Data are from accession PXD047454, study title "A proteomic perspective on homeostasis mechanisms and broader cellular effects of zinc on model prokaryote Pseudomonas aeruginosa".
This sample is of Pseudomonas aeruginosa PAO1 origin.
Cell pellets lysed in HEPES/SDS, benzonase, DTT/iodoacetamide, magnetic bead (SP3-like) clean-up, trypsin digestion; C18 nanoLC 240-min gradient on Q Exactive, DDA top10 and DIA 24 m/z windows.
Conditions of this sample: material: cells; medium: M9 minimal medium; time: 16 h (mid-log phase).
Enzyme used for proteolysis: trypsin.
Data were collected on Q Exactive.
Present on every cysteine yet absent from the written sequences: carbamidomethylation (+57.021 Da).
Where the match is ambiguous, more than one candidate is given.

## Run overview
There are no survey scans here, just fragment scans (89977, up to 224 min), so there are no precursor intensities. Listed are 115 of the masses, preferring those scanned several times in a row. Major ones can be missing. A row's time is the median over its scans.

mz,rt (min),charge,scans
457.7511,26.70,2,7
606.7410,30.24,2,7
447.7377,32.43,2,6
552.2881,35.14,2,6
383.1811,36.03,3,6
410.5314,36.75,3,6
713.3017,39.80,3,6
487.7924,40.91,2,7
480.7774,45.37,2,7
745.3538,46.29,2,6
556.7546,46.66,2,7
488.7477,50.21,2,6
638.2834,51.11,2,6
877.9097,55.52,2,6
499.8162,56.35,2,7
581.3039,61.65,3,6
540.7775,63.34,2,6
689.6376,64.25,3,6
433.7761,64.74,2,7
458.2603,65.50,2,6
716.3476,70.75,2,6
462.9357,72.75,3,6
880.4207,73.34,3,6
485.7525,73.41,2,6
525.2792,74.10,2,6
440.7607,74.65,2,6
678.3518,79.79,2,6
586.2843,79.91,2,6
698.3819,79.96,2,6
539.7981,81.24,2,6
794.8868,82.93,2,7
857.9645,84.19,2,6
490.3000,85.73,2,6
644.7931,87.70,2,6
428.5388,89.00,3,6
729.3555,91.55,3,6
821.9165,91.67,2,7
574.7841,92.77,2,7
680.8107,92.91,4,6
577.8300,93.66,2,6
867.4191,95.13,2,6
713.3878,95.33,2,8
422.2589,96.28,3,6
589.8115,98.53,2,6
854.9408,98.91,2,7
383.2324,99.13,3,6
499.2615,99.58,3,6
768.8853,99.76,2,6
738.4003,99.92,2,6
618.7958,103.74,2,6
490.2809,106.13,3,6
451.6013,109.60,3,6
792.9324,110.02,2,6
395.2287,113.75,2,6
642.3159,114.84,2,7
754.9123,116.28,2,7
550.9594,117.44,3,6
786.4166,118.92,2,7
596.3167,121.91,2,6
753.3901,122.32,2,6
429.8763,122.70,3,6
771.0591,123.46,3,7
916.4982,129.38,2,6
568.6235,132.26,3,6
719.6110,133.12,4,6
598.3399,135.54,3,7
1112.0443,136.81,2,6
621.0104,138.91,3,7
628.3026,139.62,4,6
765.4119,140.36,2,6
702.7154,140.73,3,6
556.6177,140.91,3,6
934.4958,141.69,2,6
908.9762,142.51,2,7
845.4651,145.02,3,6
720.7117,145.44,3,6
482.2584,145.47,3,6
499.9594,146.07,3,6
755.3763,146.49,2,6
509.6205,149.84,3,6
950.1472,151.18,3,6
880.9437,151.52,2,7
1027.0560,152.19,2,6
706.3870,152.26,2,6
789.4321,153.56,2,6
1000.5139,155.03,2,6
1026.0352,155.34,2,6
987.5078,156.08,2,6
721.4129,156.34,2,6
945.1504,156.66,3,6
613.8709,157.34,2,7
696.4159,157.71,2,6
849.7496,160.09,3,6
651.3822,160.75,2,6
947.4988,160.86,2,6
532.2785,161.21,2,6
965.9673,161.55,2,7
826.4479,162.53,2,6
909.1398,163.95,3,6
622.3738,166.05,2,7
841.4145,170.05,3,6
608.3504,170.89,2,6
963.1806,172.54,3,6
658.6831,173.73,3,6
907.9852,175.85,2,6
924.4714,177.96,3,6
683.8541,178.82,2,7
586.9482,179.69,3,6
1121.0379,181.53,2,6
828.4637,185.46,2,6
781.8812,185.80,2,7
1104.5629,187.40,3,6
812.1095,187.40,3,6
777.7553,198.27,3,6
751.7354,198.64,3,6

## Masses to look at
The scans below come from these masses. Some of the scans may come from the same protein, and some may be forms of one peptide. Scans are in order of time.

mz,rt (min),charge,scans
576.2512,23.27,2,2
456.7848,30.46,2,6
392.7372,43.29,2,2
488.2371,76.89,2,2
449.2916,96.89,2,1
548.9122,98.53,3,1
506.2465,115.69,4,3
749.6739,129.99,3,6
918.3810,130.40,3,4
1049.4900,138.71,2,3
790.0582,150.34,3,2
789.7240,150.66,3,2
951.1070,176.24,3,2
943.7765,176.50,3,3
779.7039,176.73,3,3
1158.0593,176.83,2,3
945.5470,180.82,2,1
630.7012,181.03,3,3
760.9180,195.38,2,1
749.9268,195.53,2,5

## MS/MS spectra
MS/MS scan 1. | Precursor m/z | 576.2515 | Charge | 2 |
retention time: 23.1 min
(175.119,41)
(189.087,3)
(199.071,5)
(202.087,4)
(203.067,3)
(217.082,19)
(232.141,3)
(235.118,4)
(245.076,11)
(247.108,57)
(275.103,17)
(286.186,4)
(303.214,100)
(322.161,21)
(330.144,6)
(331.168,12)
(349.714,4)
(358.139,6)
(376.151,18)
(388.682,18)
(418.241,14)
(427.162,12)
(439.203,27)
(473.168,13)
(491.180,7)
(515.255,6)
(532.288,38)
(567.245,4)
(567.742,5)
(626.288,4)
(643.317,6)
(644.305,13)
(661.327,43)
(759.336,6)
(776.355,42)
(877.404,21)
Suggested sequence: [Gln->pyro-Glu]-QYTDENDKR
Estimated confidence: high, 99%
Source protein: NADH-quinone oxidoreductase subunit G (nuoG, Q9I0J6)
Identified fragments:
175.119 y1
189.087 int(TD-CO)
199.071 int(TD-H2O)
217.082 int(TD)
245.076 int(DE)
247.108 a2
275.103 b2
286.186 y2-NH3
303.214 y2
322.161 y5-H2O^2
331.168 y5^2
358.139 b3-H2O
376.151 b3
388.682 y6^2
418.241 y3
439.203 y7^2
473.168 b4-H2O
491.180 b4
515.255 y4-NH3
532.288 y4
567.245 parent-H2O^2
567.742 parent-NH3^2
643.317 y5-H2O
644.305 y5-NH3
661.327 y5
776.355 y6
877.404 y7

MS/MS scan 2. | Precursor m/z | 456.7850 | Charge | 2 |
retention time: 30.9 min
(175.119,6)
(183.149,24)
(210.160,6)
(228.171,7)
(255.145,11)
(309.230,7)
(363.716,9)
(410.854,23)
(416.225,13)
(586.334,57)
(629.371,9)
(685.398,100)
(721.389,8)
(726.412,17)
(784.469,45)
Suggested sequence: KVVGIGSPR
Estimated confidence: high, 99%
Source protein: NADH-quinone oxidoreductase subunit G (nuoG, Q9I0J6)
Identified fragments:
175.119 y1
210.160 b2-H2O
228.171 b2
255.145 y2-NH3
309.230 b3-H2O
416.225 y4
586.334 y6
685.398 y7
784.469 y8

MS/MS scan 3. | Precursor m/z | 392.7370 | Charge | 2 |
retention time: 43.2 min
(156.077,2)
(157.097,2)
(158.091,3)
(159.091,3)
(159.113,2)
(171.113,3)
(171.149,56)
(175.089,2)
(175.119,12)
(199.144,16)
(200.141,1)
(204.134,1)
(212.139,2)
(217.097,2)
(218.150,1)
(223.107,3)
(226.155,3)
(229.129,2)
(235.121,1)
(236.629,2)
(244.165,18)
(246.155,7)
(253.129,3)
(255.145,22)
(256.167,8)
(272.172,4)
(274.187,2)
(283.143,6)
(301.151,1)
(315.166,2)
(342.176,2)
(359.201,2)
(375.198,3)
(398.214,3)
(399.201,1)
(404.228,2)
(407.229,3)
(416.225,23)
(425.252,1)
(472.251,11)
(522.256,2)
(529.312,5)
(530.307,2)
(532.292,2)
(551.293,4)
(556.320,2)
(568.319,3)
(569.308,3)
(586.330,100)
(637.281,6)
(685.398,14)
Compared with scan 2, this peptide measures about 128.10 Da lighter. The peaks in common include scan 2's y1, y4, y6 and y7.
Suggested sequence: VVGIGSPR
Estimated confidence: high, 99%
Source protein: NADH-quinone oxidoreductase subunit G (nuoG, Q9I0J6)
Identified fragments:
157.097 int(VG)
158.091 y1-NH3
171.113 int(GI)
171.149 a2
175.119 y1
199.144 b2
255.145 y2-NH3
256.167 b3
272.172 y2
315.166 int(GIGS)
342.176 y3-NH3
359.201 y3
398.214 y4-H2O
399.201 y4-NH3
416.225 y4
529.312 y5
568.319 y6-H2O
569.308 y6-NH3
586.330 y6
685.398 y7

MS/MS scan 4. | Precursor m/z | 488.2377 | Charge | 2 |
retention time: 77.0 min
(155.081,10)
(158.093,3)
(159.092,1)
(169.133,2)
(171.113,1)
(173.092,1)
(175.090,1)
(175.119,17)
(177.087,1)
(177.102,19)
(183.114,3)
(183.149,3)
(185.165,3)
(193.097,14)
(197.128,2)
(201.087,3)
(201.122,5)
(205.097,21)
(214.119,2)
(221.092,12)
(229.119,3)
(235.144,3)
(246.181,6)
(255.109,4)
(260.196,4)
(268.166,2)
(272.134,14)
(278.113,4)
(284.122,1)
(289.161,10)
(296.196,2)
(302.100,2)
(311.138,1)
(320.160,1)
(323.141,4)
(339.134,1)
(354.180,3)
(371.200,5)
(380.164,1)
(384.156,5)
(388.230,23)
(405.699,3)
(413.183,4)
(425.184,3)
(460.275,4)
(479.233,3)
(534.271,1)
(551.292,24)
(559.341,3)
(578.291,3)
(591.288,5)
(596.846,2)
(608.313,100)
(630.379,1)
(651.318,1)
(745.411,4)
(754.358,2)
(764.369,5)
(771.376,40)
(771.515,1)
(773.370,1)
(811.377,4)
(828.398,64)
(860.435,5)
Suggested sequence: FGYGYVNR
Estimated confidence: high, 99%
Source protein: NADH-quinone oxidoreductase subunit G (nuoG, Q9I0J6)
Identified fragments:
158.093 y1-NH3
175.119 y1
177.102 a2
193.097 int(GY-CO)
205.097 b2
214.119 int(VN)
221.092 int(GY)
272.134 y2-NH3
278.113 int(GYG)
289.161 y2
320.160 int(GYV)
371.200 y3-NH3
384.156 int(YGY)
388.230 y3
425.184 b4
479.233 parent-H2O^2
534.271 y4-NH3
551.292 y4
591.288 y5-NH3
608.313 y5
771.376 y6
811.377 y7-NH3
828.398 y7
Another precursor seems to contribute: LDDAVAELK/2 at m/z 487.26, with b2 229.119, y2 260.196, y4 460.275, y5 559.341, y6 630.379, y7 745.411, y8 860.435

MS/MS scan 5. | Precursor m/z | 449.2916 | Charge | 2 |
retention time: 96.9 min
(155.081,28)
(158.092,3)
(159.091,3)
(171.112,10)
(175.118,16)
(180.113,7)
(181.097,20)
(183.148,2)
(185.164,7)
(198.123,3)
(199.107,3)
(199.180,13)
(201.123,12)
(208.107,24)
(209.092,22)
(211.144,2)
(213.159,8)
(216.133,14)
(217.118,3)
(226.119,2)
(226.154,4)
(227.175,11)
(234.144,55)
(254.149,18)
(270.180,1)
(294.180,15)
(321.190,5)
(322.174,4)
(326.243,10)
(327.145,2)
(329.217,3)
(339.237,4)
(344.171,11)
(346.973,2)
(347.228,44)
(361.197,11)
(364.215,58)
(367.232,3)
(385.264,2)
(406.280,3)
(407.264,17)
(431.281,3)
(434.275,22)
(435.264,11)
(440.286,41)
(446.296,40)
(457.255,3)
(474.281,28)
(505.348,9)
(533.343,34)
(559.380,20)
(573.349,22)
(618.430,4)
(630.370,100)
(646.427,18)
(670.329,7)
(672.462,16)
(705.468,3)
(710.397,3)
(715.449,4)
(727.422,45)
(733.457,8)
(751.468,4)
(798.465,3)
Suggested sequence: QPLLVLSK
Estimated confidence: high, 99%
Source protein: NADH-quinone oxidoreductase subunit G (nuoG, Q9I0J6)
Identified fragments:
183.148 int(PL-CO)
185.164 int(LV-CO)
198.123 a2
199.180 int(LL-CO)
201.123 int(LS)
208.107 b2-H2O
209.092 b2-NH3
211.144 int(PL)
213.159 int(LV)
216.133 y2-H2O
217.118 y2-NH3
226.119 b2
227.175 int(LL)
234.144 y2
321.190 b3-H2O
322.174 b3-NH3
326.243 int(LLV)
329.217 y3-H2O
347.228 y3
385.264 y7^2
434.275 b4-H2O
440.286 parent-H2O^2
446.296 y4
533.343 b5-H2O
559.380 y5
646.427 b6-H2O
672.462 y6
733.457 b7-H2O
751.468 b7
Another precursor seems to contribute: VAPGVIWR/2 at m/z 449.27, with b2 171.112, y1 175.118, y2 361.197, y3 474.281, y4 573.349, y5 630.370, y6 727.422, y7 798.465

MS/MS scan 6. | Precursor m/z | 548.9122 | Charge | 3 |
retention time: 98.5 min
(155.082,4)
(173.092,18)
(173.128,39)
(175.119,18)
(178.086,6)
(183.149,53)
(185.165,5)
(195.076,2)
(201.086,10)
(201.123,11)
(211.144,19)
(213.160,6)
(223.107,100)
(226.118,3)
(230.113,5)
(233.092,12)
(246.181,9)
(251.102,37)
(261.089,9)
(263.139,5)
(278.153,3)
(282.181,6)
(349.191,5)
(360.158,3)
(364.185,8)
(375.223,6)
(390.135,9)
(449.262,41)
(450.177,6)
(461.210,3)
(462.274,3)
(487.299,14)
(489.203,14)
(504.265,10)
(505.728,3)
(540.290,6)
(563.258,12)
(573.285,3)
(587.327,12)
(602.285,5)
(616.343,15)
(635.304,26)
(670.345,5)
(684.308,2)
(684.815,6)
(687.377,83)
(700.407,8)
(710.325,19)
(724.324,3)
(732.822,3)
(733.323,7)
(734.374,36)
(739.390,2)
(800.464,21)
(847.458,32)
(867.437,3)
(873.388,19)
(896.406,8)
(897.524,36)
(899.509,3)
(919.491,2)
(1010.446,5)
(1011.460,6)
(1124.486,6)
Suggested sequence: YNGSVNHYFLCDR
Estimated confidence: fairly high, 90%
Source protein: NADH-quinone oxidoreductase subunit G (nuoG, Q9I0J6)
Identified fragments:
175.119 y1
261.089 b2-NH3
450.177 y3
505.728 y7^2
563.258 y4
684.308 y11^2
710.325 y5
732.822 y12-NH3^2
873.388 y6
1010.446 y7
1124.486 y8
Another precursor seems to contribute: SYIVMEEVK/2 at m/z 549.28, with y2 246.181, b2 251.102, b3 364.185, y3 375.223, y4 504.265, y5 635.304, y6 734.374, y7 847.458

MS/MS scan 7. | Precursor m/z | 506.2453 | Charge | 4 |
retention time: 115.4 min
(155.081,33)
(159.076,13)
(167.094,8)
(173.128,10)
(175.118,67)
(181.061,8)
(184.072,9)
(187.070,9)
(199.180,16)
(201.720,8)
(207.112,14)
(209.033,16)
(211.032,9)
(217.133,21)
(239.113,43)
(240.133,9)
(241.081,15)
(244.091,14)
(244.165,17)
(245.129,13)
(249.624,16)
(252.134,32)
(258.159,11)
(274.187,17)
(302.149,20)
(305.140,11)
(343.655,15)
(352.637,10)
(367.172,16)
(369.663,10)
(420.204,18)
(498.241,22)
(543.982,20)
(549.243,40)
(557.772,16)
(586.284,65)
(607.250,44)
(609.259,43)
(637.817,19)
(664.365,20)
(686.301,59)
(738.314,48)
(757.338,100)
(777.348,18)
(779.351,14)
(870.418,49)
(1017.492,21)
Suggested sequence: THQNQELGPFIAHEMNR
Estimated confidence: high, 99%
Source protein: NADH-quinone oxidoreductase subunit G (nuoG, Q9I0J6)
Identified fragments:
155.081 int(GP)
175.118 y1
217.133 int(PF-CO)
239.113 b2
245.129 int(PF)
302.149 int(GPF)
305.140 b5^2
343.655 y5^2
367.172 b3
369.663 b6^2
420.204 y3
549.243 y4
557.772 y9^2
586.284 y10^2
686.301 y5
738.314 b6
757.338 y6
870.418 y7
1017.492 y8

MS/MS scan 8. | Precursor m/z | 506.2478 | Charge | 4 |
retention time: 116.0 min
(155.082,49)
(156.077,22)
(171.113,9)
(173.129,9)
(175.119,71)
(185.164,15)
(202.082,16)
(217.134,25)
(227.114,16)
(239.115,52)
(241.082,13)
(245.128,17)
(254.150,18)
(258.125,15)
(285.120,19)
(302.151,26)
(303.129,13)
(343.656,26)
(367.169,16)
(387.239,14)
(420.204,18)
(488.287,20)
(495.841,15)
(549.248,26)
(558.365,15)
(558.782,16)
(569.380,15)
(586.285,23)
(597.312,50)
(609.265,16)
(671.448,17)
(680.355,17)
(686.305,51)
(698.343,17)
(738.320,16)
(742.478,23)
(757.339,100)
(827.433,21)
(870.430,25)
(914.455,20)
The same precursor as scan 7. Shared peaks include scan 7's y1, y3, y4, y5, y5^2, y6, y7 and y10^2.
Suggested sequence: THQNQELGPFIAHEMNR
Estimated confidence: high, 99%
Source protein: NADH-quinone oxidoreductase subunit G (nuoG, Q9I0J6)
Identified fragments:
155.082 int(GP)
171.113 int(LG)
175.119 y1
217.134 int(PF-CO)
239.115 b2
245.128 int(PF)
302.151 int(GPF)
343.656 y5^2
367.169 b3
420.204 y3
549.248 y4
586.285 y10^2
609.265 b5
686.305 y5
698.343 y12-H2O^2
738.320 b6
757.339 y6
870.430 y7

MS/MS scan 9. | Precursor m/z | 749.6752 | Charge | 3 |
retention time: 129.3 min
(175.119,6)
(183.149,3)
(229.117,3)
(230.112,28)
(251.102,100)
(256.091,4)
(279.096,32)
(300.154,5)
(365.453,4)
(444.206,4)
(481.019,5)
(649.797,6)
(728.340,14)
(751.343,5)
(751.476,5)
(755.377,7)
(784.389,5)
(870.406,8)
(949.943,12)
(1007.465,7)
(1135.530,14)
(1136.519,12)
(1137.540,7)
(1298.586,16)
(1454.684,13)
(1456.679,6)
Suggested sequence: DYAGGTDLGVYGAHDNVYFGR
Estimated confidence: fairly high, 90%
Source protein: NADH-quinone oxidoreductase subunit G (nuoG, Q9I0J6)
Identified fragments:
175.119 y1
229.117 int(DL)
251.102 a2
279.096 b2
649.797 y11^2
755.377 y6
784.389 y14^2
870.406 y7
1007.465 y8
1135.530 y10
1298.586 y11
1454.684 y13

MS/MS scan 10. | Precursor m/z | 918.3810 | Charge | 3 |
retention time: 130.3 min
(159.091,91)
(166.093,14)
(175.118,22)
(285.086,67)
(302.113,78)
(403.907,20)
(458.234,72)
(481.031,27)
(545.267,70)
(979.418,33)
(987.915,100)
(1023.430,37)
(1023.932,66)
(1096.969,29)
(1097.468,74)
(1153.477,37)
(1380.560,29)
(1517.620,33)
Suggested sequence: WDMQFAPSICHGCSSGCNISPGER
Estimated confidence: fairly high, 90%
Source protein: NADH-quinone oxidoreductase subunit G (nuoG, Q9I0J6)
Identified fragments:
159.091 immonium W
175.118 y1
302.113 b2
458.234 y4
545.267 y5
987.915 y18^2
1023.430 y19^2
1023.932 y19^2 isotope
1096.969 y20^2
1097.468 y20^2 isotope
1380.560 y13
1517.620 y14

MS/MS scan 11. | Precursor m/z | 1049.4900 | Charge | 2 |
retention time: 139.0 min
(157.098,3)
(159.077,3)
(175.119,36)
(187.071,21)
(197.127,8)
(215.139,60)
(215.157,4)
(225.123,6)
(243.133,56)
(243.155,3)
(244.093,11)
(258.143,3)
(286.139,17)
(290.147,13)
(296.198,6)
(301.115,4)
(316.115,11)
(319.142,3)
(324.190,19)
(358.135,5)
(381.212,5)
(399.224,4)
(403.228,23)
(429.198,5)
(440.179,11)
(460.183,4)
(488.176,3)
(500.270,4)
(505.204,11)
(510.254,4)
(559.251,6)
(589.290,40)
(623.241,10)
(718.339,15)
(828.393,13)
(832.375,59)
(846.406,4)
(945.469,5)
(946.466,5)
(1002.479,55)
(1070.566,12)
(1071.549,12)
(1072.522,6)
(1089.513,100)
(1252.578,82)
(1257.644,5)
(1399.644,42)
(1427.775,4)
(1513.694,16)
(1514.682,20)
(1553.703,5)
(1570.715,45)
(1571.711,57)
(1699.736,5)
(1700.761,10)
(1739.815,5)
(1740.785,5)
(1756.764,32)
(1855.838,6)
Suggested sequence: ELVGEGNFYSGINEGELDR
Estimated confidence: high, 99%
Source protein: NADH-quinone oxidoreductase subunit G (nuoG, Q9I0J6)
Identified fragments:
157.098 int(VG)
159.077 int(GE-CO)
175.119 y1
187.071 int(GE)
215.139 a2
225.123 b2-H2O
243.133 b2
244.093 int(NE)
258.143 int(SGI)
286.139 int(VGE)
290.147 y2
301.115 int(EGN)
316.115 int(EGE)
319.142 int(GNF)
324.190 b3-H2O
358.135 int(GEGN)
381.212 b4-H2O
399.224 b4
403.228 y3
429.198 int(EGEL)
510.254 b5-H2O
589.290 y5
718.339 y6
828.393 b8-H2O
832.375 y7
846.406 b8
945.469 y8
946.466 y8 isotope
1002.479 y9
1089.513 y10
1252.578 y11
1399.644 y12
1513.694 y13
1553.703 y14-NH3
1570.715 y14
1571.711 y14 isotope
1699.736 y15
1756.764 y16
1855.838 y17

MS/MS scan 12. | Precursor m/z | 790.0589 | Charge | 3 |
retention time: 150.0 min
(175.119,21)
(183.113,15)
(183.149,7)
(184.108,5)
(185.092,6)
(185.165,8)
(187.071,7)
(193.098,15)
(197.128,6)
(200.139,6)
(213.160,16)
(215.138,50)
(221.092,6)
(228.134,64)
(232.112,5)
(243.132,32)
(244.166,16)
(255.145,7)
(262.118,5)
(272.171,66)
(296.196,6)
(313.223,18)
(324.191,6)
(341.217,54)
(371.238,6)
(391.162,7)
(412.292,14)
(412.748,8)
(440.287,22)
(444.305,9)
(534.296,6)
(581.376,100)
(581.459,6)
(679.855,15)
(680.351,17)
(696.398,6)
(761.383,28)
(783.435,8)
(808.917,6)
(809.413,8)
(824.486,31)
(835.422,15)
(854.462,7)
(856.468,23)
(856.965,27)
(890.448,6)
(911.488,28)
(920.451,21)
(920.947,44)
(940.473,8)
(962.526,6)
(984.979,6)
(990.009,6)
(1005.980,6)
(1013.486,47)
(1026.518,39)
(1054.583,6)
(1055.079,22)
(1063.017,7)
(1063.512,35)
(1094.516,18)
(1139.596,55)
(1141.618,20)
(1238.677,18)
Suggested sequence: ELVGEGNFYSGINEGELDRLR picked at isotope +1
Estimated confidence: fairly high, 90%
Source protein: NADH-quinone oxidoreductase subunit G (nuoG, Q9I0J6)
Identified fragments:
175.119 y1
215.138 a2
243.132 b2
324.191 b3-H2O
444.305 y3
679.855 y12^2
680.351 y12^2 isotope
761.383 y13^2
920.451 y16^2
920.947 y16^2 isotope
984.979 y17^2
1013.486 y18^2
1063.017 y19^2
1063.512 y19^2 isotope

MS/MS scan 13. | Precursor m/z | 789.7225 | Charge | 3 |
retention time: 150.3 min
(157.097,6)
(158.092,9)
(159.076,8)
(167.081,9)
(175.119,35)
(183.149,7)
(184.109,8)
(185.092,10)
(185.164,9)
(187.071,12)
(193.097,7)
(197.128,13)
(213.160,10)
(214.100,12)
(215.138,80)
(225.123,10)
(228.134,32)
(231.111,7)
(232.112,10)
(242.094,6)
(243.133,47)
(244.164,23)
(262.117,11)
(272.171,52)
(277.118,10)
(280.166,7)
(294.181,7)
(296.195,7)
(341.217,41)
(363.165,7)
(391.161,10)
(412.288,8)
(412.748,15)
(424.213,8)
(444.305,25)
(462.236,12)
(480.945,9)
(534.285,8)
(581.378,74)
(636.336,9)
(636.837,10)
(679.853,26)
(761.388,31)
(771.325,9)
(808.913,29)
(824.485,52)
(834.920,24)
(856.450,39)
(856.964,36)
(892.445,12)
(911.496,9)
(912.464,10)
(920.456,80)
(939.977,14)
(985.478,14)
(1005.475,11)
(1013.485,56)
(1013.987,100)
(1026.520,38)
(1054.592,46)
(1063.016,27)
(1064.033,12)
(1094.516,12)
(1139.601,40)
Suggested sequence: ELVGEGNFYSGINEGELDRLR
Estimated confidence: high, 99%
Source protein: NADH-quinone oxidoreductase subunit G (nuoG, Q9I0J6)
Identified fragments:
158.092 y1-NH3
175.119 y1
215.138 a2
225.123 b2-H2O
243.133 b2
280.166 y4^2
444.305 y3
636.336 y11^2
636.837 y11^2 isotope
679.853 y12^2
761.388 y13^2
834.920 y14^2
920.456 y16^2
1013.485 y18^2
1013.987 y18^2 isotope
1063.016 y19^2

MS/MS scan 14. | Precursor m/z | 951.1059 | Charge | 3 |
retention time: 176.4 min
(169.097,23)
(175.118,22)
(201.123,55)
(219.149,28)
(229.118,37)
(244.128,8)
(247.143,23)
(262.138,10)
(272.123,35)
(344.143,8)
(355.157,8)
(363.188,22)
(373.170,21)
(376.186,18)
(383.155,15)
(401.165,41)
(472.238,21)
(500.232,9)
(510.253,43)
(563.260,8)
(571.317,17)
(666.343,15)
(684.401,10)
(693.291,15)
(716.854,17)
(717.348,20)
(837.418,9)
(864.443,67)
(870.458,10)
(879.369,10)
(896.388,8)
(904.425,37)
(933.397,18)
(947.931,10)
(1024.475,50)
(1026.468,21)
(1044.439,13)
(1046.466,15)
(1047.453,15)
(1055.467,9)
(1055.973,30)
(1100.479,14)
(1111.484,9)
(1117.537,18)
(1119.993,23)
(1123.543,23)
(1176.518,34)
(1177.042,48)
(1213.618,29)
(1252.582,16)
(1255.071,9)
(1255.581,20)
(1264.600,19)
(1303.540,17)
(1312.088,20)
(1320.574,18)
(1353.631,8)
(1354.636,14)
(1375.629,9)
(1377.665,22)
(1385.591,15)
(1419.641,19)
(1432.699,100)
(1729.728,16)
Suggested sequence: VEDGVLESEFSGNLTEVCPTGVFTDK with a sodium ion in place of a proton (+21.982 Da) (unlocalised)
Estimated confidence: fairly high, 90%
Source protein: NADH-quinone oxidoreductase subunit G (nuoG, Q9I0J6)
Identified fragments:
201.123 a2
229.118 b2
244.128 y2-H2O
262.138 y2
272.123 int(DGV)
344.143 b3
363.188 y3
373.170 a4
383.155 b4-H2O
401.165 b4
472.238 a5
500.232 b5
510.253 y4
666.343 y6
864.443 y8
1024.475 y9
1046.466 y19-H2O^2
1055.467 y19^2
1111.484 y20-NH3^2
1119.993 y20^2
1123.543 y10
1252.582 y11
1312.088 y24^2
1353.631 y12
1385.591 b13

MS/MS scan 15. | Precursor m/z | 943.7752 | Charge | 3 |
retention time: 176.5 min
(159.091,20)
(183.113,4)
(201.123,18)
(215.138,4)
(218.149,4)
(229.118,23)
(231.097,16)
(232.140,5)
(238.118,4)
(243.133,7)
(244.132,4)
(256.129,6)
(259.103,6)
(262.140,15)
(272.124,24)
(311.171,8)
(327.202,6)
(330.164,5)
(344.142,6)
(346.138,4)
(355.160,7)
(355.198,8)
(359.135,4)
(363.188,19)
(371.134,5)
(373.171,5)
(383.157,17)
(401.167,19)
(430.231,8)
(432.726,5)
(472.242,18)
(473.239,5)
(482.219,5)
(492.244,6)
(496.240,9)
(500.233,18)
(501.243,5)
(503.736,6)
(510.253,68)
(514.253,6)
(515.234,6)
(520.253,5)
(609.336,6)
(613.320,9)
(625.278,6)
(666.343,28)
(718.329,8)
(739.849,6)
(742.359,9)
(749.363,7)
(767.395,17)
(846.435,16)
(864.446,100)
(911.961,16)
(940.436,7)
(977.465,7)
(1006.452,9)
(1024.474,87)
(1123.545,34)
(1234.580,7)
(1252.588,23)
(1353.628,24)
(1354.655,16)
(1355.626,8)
Against scan 14, this peptide measures about 21.99 Da lighter. Shared peaks include scan 14's y3, y4, y6, y8, y9, y10, y11 and y12.
Suggested sequence: VEDGVLESEFSGNLTEVCPTGVFTDK
Estimated confidence: high, 99%
Source protein: NADH-quinone oxidoreductase subunit G (nuoG, Q9I0J6)
Identified fragments:
201.123 a2
215.138 int(LT)
229.118 b2
231.097 int(TE)
238.118 int(PTG-H2O)
243.133 int(LE)
244.132 y2-H2O
256.129 int(PTG)
259.103 int(SGN)
262.140 y2
272.124 int(DGV)
330.164 int(LES)
344.142 b3
355.198 int(PTGV)
363.188 y3
373.171 a4
383.157 b4-H2O
401.167 b4
432.726 y8^2
472.242 a5
482.219 b5-H2O
492.244 y4-H2O
500.233 b5
503.736 y9-H2O^2
510.253 y4
613.320 b6
666.343 y6
742.359 b7
767.395 y7
846.435 y8-H2O
864.446 y8
1024.474 y9
1123.545 y10
1234.580 y11-H2O
1252.588 y11
1353.628 y12

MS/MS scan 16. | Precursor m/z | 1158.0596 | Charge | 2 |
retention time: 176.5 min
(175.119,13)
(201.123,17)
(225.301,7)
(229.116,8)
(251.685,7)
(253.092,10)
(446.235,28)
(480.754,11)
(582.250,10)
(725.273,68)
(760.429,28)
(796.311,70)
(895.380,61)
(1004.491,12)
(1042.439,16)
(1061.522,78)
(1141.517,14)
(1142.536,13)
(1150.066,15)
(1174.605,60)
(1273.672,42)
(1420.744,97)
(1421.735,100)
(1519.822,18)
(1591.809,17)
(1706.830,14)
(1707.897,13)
Suggested sequence: DIEDHDAVFVLGEDLTQTAAR
Estimated confidence: high, 99%
Source protein: NADH-quinone oxidoreductase subunit G (nuoG, Q9I0J6)
Identified fragments:
175.119 y1
201.123 a2
229.116 b2
253.092 int(DH)
725.273 b6
760.429 y7
796.311 b7
895.380 b8
1004.491 y9
1042.439 b9
1061.522 y10
1141.517 b10
1174.605 y11
1273.672 y12
1420.744 y13
1421.735 y13 isotope
1519.822 y14

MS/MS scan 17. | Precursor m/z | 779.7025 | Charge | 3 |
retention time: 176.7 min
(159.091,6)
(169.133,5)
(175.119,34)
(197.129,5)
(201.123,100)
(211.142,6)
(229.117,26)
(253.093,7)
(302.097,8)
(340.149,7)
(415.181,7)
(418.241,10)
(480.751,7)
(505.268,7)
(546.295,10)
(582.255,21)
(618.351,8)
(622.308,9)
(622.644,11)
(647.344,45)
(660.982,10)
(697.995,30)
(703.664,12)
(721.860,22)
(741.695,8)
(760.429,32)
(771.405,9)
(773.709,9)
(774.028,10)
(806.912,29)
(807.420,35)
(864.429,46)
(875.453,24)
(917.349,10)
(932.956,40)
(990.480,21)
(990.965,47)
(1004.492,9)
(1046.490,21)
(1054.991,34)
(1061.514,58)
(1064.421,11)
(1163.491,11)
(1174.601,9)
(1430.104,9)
Suggested sequence: no peptide assigned

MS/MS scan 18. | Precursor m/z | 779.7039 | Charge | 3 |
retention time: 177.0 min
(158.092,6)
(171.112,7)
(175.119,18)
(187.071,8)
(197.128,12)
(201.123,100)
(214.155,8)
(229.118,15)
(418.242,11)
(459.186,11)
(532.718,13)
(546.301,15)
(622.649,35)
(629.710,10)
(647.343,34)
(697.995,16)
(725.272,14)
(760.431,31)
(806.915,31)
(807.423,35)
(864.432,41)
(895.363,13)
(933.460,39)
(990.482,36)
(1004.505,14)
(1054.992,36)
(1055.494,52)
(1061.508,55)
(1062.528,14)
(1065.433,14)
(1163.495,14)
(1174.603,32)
Suggested sequence: no reliable match

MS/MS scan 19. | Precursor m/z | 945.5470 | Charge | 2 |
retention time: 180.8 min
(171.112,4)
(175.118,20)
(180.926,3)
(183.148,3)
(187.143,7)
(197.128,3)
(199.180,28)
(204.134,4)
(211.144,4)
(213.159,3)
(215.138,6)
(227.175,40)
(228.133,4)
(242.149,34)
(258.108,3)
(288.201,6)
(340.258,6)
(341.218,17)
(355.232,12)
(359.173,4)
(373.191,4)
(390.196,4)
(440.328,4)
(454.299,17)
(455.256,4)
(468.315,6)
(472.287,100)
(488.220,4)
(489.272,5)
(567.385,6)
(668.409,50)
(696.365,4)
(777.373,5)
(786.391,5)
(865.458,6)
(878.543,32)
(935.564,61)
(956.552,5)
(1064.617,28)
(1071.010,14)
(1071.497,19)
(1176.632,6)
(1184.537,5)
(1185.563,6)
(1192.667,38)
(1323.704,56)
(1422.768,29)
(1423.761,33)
Suggested sequence: LILQVMQEGPLPVPSIR
Estimated confidence: high, 99%
Source protein: NADH-quinone oxidoreductase subunit G (nuoG, Q9I0J6)
Identified fragments:
175.118 y1
183.148 int(PL-CO)
197.128 int(PV)
199.180 a2
211.144 int(PL)
227.175 b2
228.133 int(QV)
242.149 int(LQ)
258.108 int(QE)
288.201 y2
340.258 b3
341.218 int(LQV)
355.232 int(ILQ)
359.173 int(QVM)
454.299 int(ILQV)
455.256 y4-NH3
468.315 b4
472.287 y4
488.220 int(VMQE)
567.385 b5
668.409 y6
878.543 y8
935.564 y9
1064.617 y10
1192.667 y11
1323.704 y12
1422.768 y13
1423.761 y13 isotope

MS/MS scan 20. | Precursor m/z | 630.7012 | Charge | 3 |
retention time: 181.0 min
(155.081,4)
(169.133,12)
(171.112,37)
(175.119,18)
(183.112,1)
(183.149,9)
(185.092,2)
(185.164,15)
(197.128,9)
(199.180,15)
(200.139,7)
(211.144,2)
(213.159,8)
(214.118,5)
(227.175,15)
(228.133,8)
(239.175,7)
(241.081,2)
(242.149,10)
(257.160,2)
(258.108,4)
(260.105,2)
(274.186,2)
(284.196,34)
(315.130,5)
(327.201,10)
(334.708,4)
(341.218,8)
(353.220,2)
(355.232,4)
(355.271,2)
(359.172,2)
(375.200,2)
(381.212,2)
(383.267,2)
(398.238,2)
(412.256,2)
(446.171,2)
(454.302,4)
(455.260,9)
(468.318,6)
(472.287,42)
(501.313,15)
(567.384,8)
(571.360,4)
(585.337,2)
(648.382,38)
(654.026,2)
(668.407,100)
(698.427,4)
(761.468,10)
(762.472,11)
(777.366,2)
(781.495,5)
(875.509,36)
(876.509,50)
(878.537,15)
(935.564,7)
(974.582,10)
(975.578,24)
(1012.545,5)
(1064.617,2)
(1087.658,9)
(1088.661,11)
The same neutral mass as scan 19, at another charge and at about the same time. The peaks in common include that scan's b4, b5, y1, y4, y6, y8, y9 and y10.
Suggested sequence: LILQVMQEGPLPVPSIR
Estimated confidence: high, 99%
Source protein: NADH-quinone oxidoreductase subunit G (nuoG, Q9I0J6)
Identified fragments:
175.119 y1
199.180 a2
227.175 b2
228.133 y4-NH3^2
315.130 int(QEG)
334.708 y6^2
341.218 int(LQV)
355.232 int(ILQ)
359.172 int(QVM)
381.212 int(PVPS)
446.171 int(MQEG)
454.302 int(ILQV)
455.260 y4-NH3
468.318 b4
472.287 y4
567.384 b5
571.360 y5
668.407 y6
698.427 b6
781.495 y7
878.537 y8
935.564 y9
1012.545 b9
1064.617 y10
Another precursor seems to contribute: AVLVNIFGGIVR/2 at m/z 629.39, with b2 171.112, y2 274.186, b3 284.196, b4 383.267, y5 501.313, y6 648.382, y7 761.468, y8 875.509, y9 974.582, y10 1087.658

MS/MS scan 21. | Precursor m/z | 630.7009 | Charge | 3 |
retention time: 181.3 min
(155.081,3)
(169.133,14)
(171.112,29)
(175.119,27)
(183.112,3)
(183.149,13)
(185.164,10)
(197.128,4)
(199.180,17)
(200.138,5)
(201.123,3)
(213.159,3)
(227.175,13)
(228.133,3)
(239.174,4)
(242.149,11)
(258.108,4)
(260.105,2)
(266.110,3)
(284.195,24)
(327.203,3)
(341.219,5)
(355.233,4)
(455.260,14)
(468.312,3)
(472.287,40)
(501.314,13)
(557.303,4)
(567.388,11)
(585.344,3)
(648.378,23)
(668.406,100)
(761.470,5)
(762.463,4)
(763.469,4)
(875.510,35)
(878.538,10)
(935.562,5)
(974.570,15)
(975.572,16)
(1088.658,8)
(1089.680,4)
Same precursor as scan 20 and at about the same time. Shared peaks include scan 20's b2, b4, b5, y1, y4, y6, y8 and y9.
Suggested sequence: LILQVMQEGPLPVPSIR
Estimated confidence: high, 99%
Source protein: NADH-quinone oxidoreductase subunit G (nuoG, Q9I0J6)
Identified fragments:
155.081 int(GP)
169.133 int(PV-CO)
175.119 y1
183.112 int(SI-H2O)
197.128 int(PV)
199.180 a2
201.123 int(SI)
227.175 b2
228.133 y4-NH3^2
242.149 int(LQ)
258.108 int(QE)
260.105 int(MQ)
341.219 int(LQV)
355.233 int(ILQ)
455.260 y4-NH3
468.312 b4
472.287 y4
567.388 b5
668.406 y6
763.469 y7-H2O
878.538 y8
935.562 y9
Another precursor seems to contribute: AVLVNIFGGIVR/2 at m/z 629.39, with b2 171.112, b3 284.195, y5 501.314, y6 648.378, y7 761.470, y8 875.510, y9 974.570

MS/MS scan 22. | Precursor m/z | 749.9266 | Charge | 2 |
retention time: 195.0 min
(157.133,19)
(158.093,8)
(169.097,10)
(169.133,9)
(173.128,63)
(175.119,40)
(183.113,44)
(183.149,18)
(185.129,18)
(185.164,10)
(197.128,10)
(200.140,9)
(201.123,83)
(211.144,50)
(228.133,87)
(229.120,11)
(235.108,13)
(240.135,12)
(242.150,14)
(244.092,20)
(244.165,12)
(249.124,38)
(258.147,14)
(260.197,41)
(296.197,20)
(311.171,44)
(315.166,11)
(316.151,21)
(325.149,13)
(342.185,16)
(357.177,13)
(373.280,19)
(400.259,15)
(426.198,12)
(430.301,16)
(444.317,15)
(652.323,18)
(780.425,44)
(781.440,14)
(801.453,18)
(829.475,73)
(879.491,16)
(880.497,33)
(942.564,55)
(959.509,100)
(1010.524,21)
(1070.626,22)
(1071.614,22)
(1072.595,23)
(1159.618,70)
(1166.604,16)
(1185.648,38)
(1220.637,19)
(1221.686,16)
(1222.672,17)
Suggested sequence: LSLDGALDQAAALLK
Estimated confidence: high, 99%
Source protein: NADH-quinone oxidoreductase subunit G (nuoG, Q9I0J6)
Identified fragments:
173.128 a2
183.113 b2-H2O
201.123 b2
242.150 int(GAL)
244.092 int(DGA)
260.197 y2
296.197 b3-H2O
316.151 int(SLD)
357.177 int(LDQ)
373.280 y3
444.317 y4
829.475 y8
942.564 y9
1070.626 y11
1185.648 y12

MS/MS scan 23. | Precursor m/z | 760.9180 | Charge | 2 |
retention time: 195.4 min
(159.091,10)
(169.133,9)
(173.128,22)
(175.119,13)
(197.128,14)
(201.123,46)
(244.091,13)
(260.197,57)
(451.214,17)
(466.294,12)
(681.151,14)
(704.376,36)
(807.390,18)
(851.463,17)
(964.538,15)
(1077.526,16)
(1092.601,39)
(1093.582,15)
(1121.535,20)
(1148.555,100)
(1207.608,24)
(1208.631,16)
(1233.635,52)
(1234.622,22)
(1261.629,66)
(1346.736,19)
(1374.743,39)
Relative to scan 22, the neutral mass is about 21.98 Da heavier. Recurring here: scan 22's b2 and y2. Shifted by that mass: that scan's y8 to 851.463, y9 to 964.538, y11 to 1092.601, y12 to 1207.608.
Suggested sequence: LSLDGALDQAAALLK and a sodium ion in place of a proton (+21.982 Da), position not fixed by the fragments
Estimated confidence: fairly high, 90%
Source protein: NADH-quinone oxidoreductase subunit G (nuoG, Q9I0J6)
Identified fragments:
173.128 a2
201.123 b2
244.091 int(DGA)
260.197 y2
704.376 y14^2
807.390 b8
851.463 y8
964.538 y9
1077.526 b11
1092.601 y11
1148.555 b12
1207.608 y12
1233.635 a13
1261.629 b13
1346.736 a14
1374.743 b14

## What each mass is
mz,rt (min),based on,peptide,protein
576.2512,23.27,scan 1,[Gln->pyro-Glu]-QYTDENDKR,nuoG
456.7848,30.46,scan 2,KVVGIGSPR,nuoG
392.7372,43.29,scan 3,VVGIGSPR,nuoG
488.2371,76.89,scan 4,FGYGYVNR,nuoG
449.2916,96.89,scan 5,QPLLVLSK,nuoG
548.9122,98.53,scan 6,YNGSVNHYFLCDR,nuoG
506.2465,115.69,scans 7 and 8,THQNQELGPFIAHEMNR,nuoG
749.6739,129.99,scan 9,DYAGGTDLGVYGAHDNVYFGR,nuoG
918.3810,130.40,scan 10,WDMQFAPSICHGCSSGCNISPGER,nuoG
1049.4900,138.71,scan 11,ELVGEGNFYSGINEGELDR,nuoG
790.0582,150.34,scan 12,ELVGEGNFYSGINEGELDRLR picked at isotope +1,nuoG
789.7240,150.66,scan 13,ELVGEGNFYSGINEGELDRLR,nuoG
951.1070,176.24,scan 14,"VEDGVLESEFSGNLTEVCPTGVFTDK plus a sodium ion in place of a proton (+21.982 Da), site not determined",nuoG
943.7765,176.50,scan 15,VEDGVLESEFSGNLTEVCPTGVFTDK,nuoG
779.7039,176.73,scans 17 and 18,unknown,-
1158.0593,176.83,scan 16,DIEDHDAVFVLGEDLTQTAAR,nuoG
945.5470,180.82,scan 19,LILQVMQEGPLPVPSIR,nuoG
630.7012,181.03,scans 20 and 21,LILQVMQEGPLPVPSIR,nuoG
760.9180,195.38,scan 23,LSLDGALDQAAALLK + a sodium ion in place of a proton (+21.982 Da) (site open),nuoG
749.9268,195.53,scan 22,LSLDGALDQAAALLK,nuoG

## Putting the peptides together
- Scans 1, 2, 3, 4, 5, 6, 7, 8, 9, 10, 11, 12, 13, 14, 15, 16, 19, 20, 21, 22 and 23: 15 peptides of NADH-quinone oxidoreductase subunit G (nuoG, Q9I0J6). These scans cover residues 52-60, 134-150, 163-209, 219-242, 253-265, 268-275, 281-288, 291-305, 308-316 and 327-385 of its 905 residues.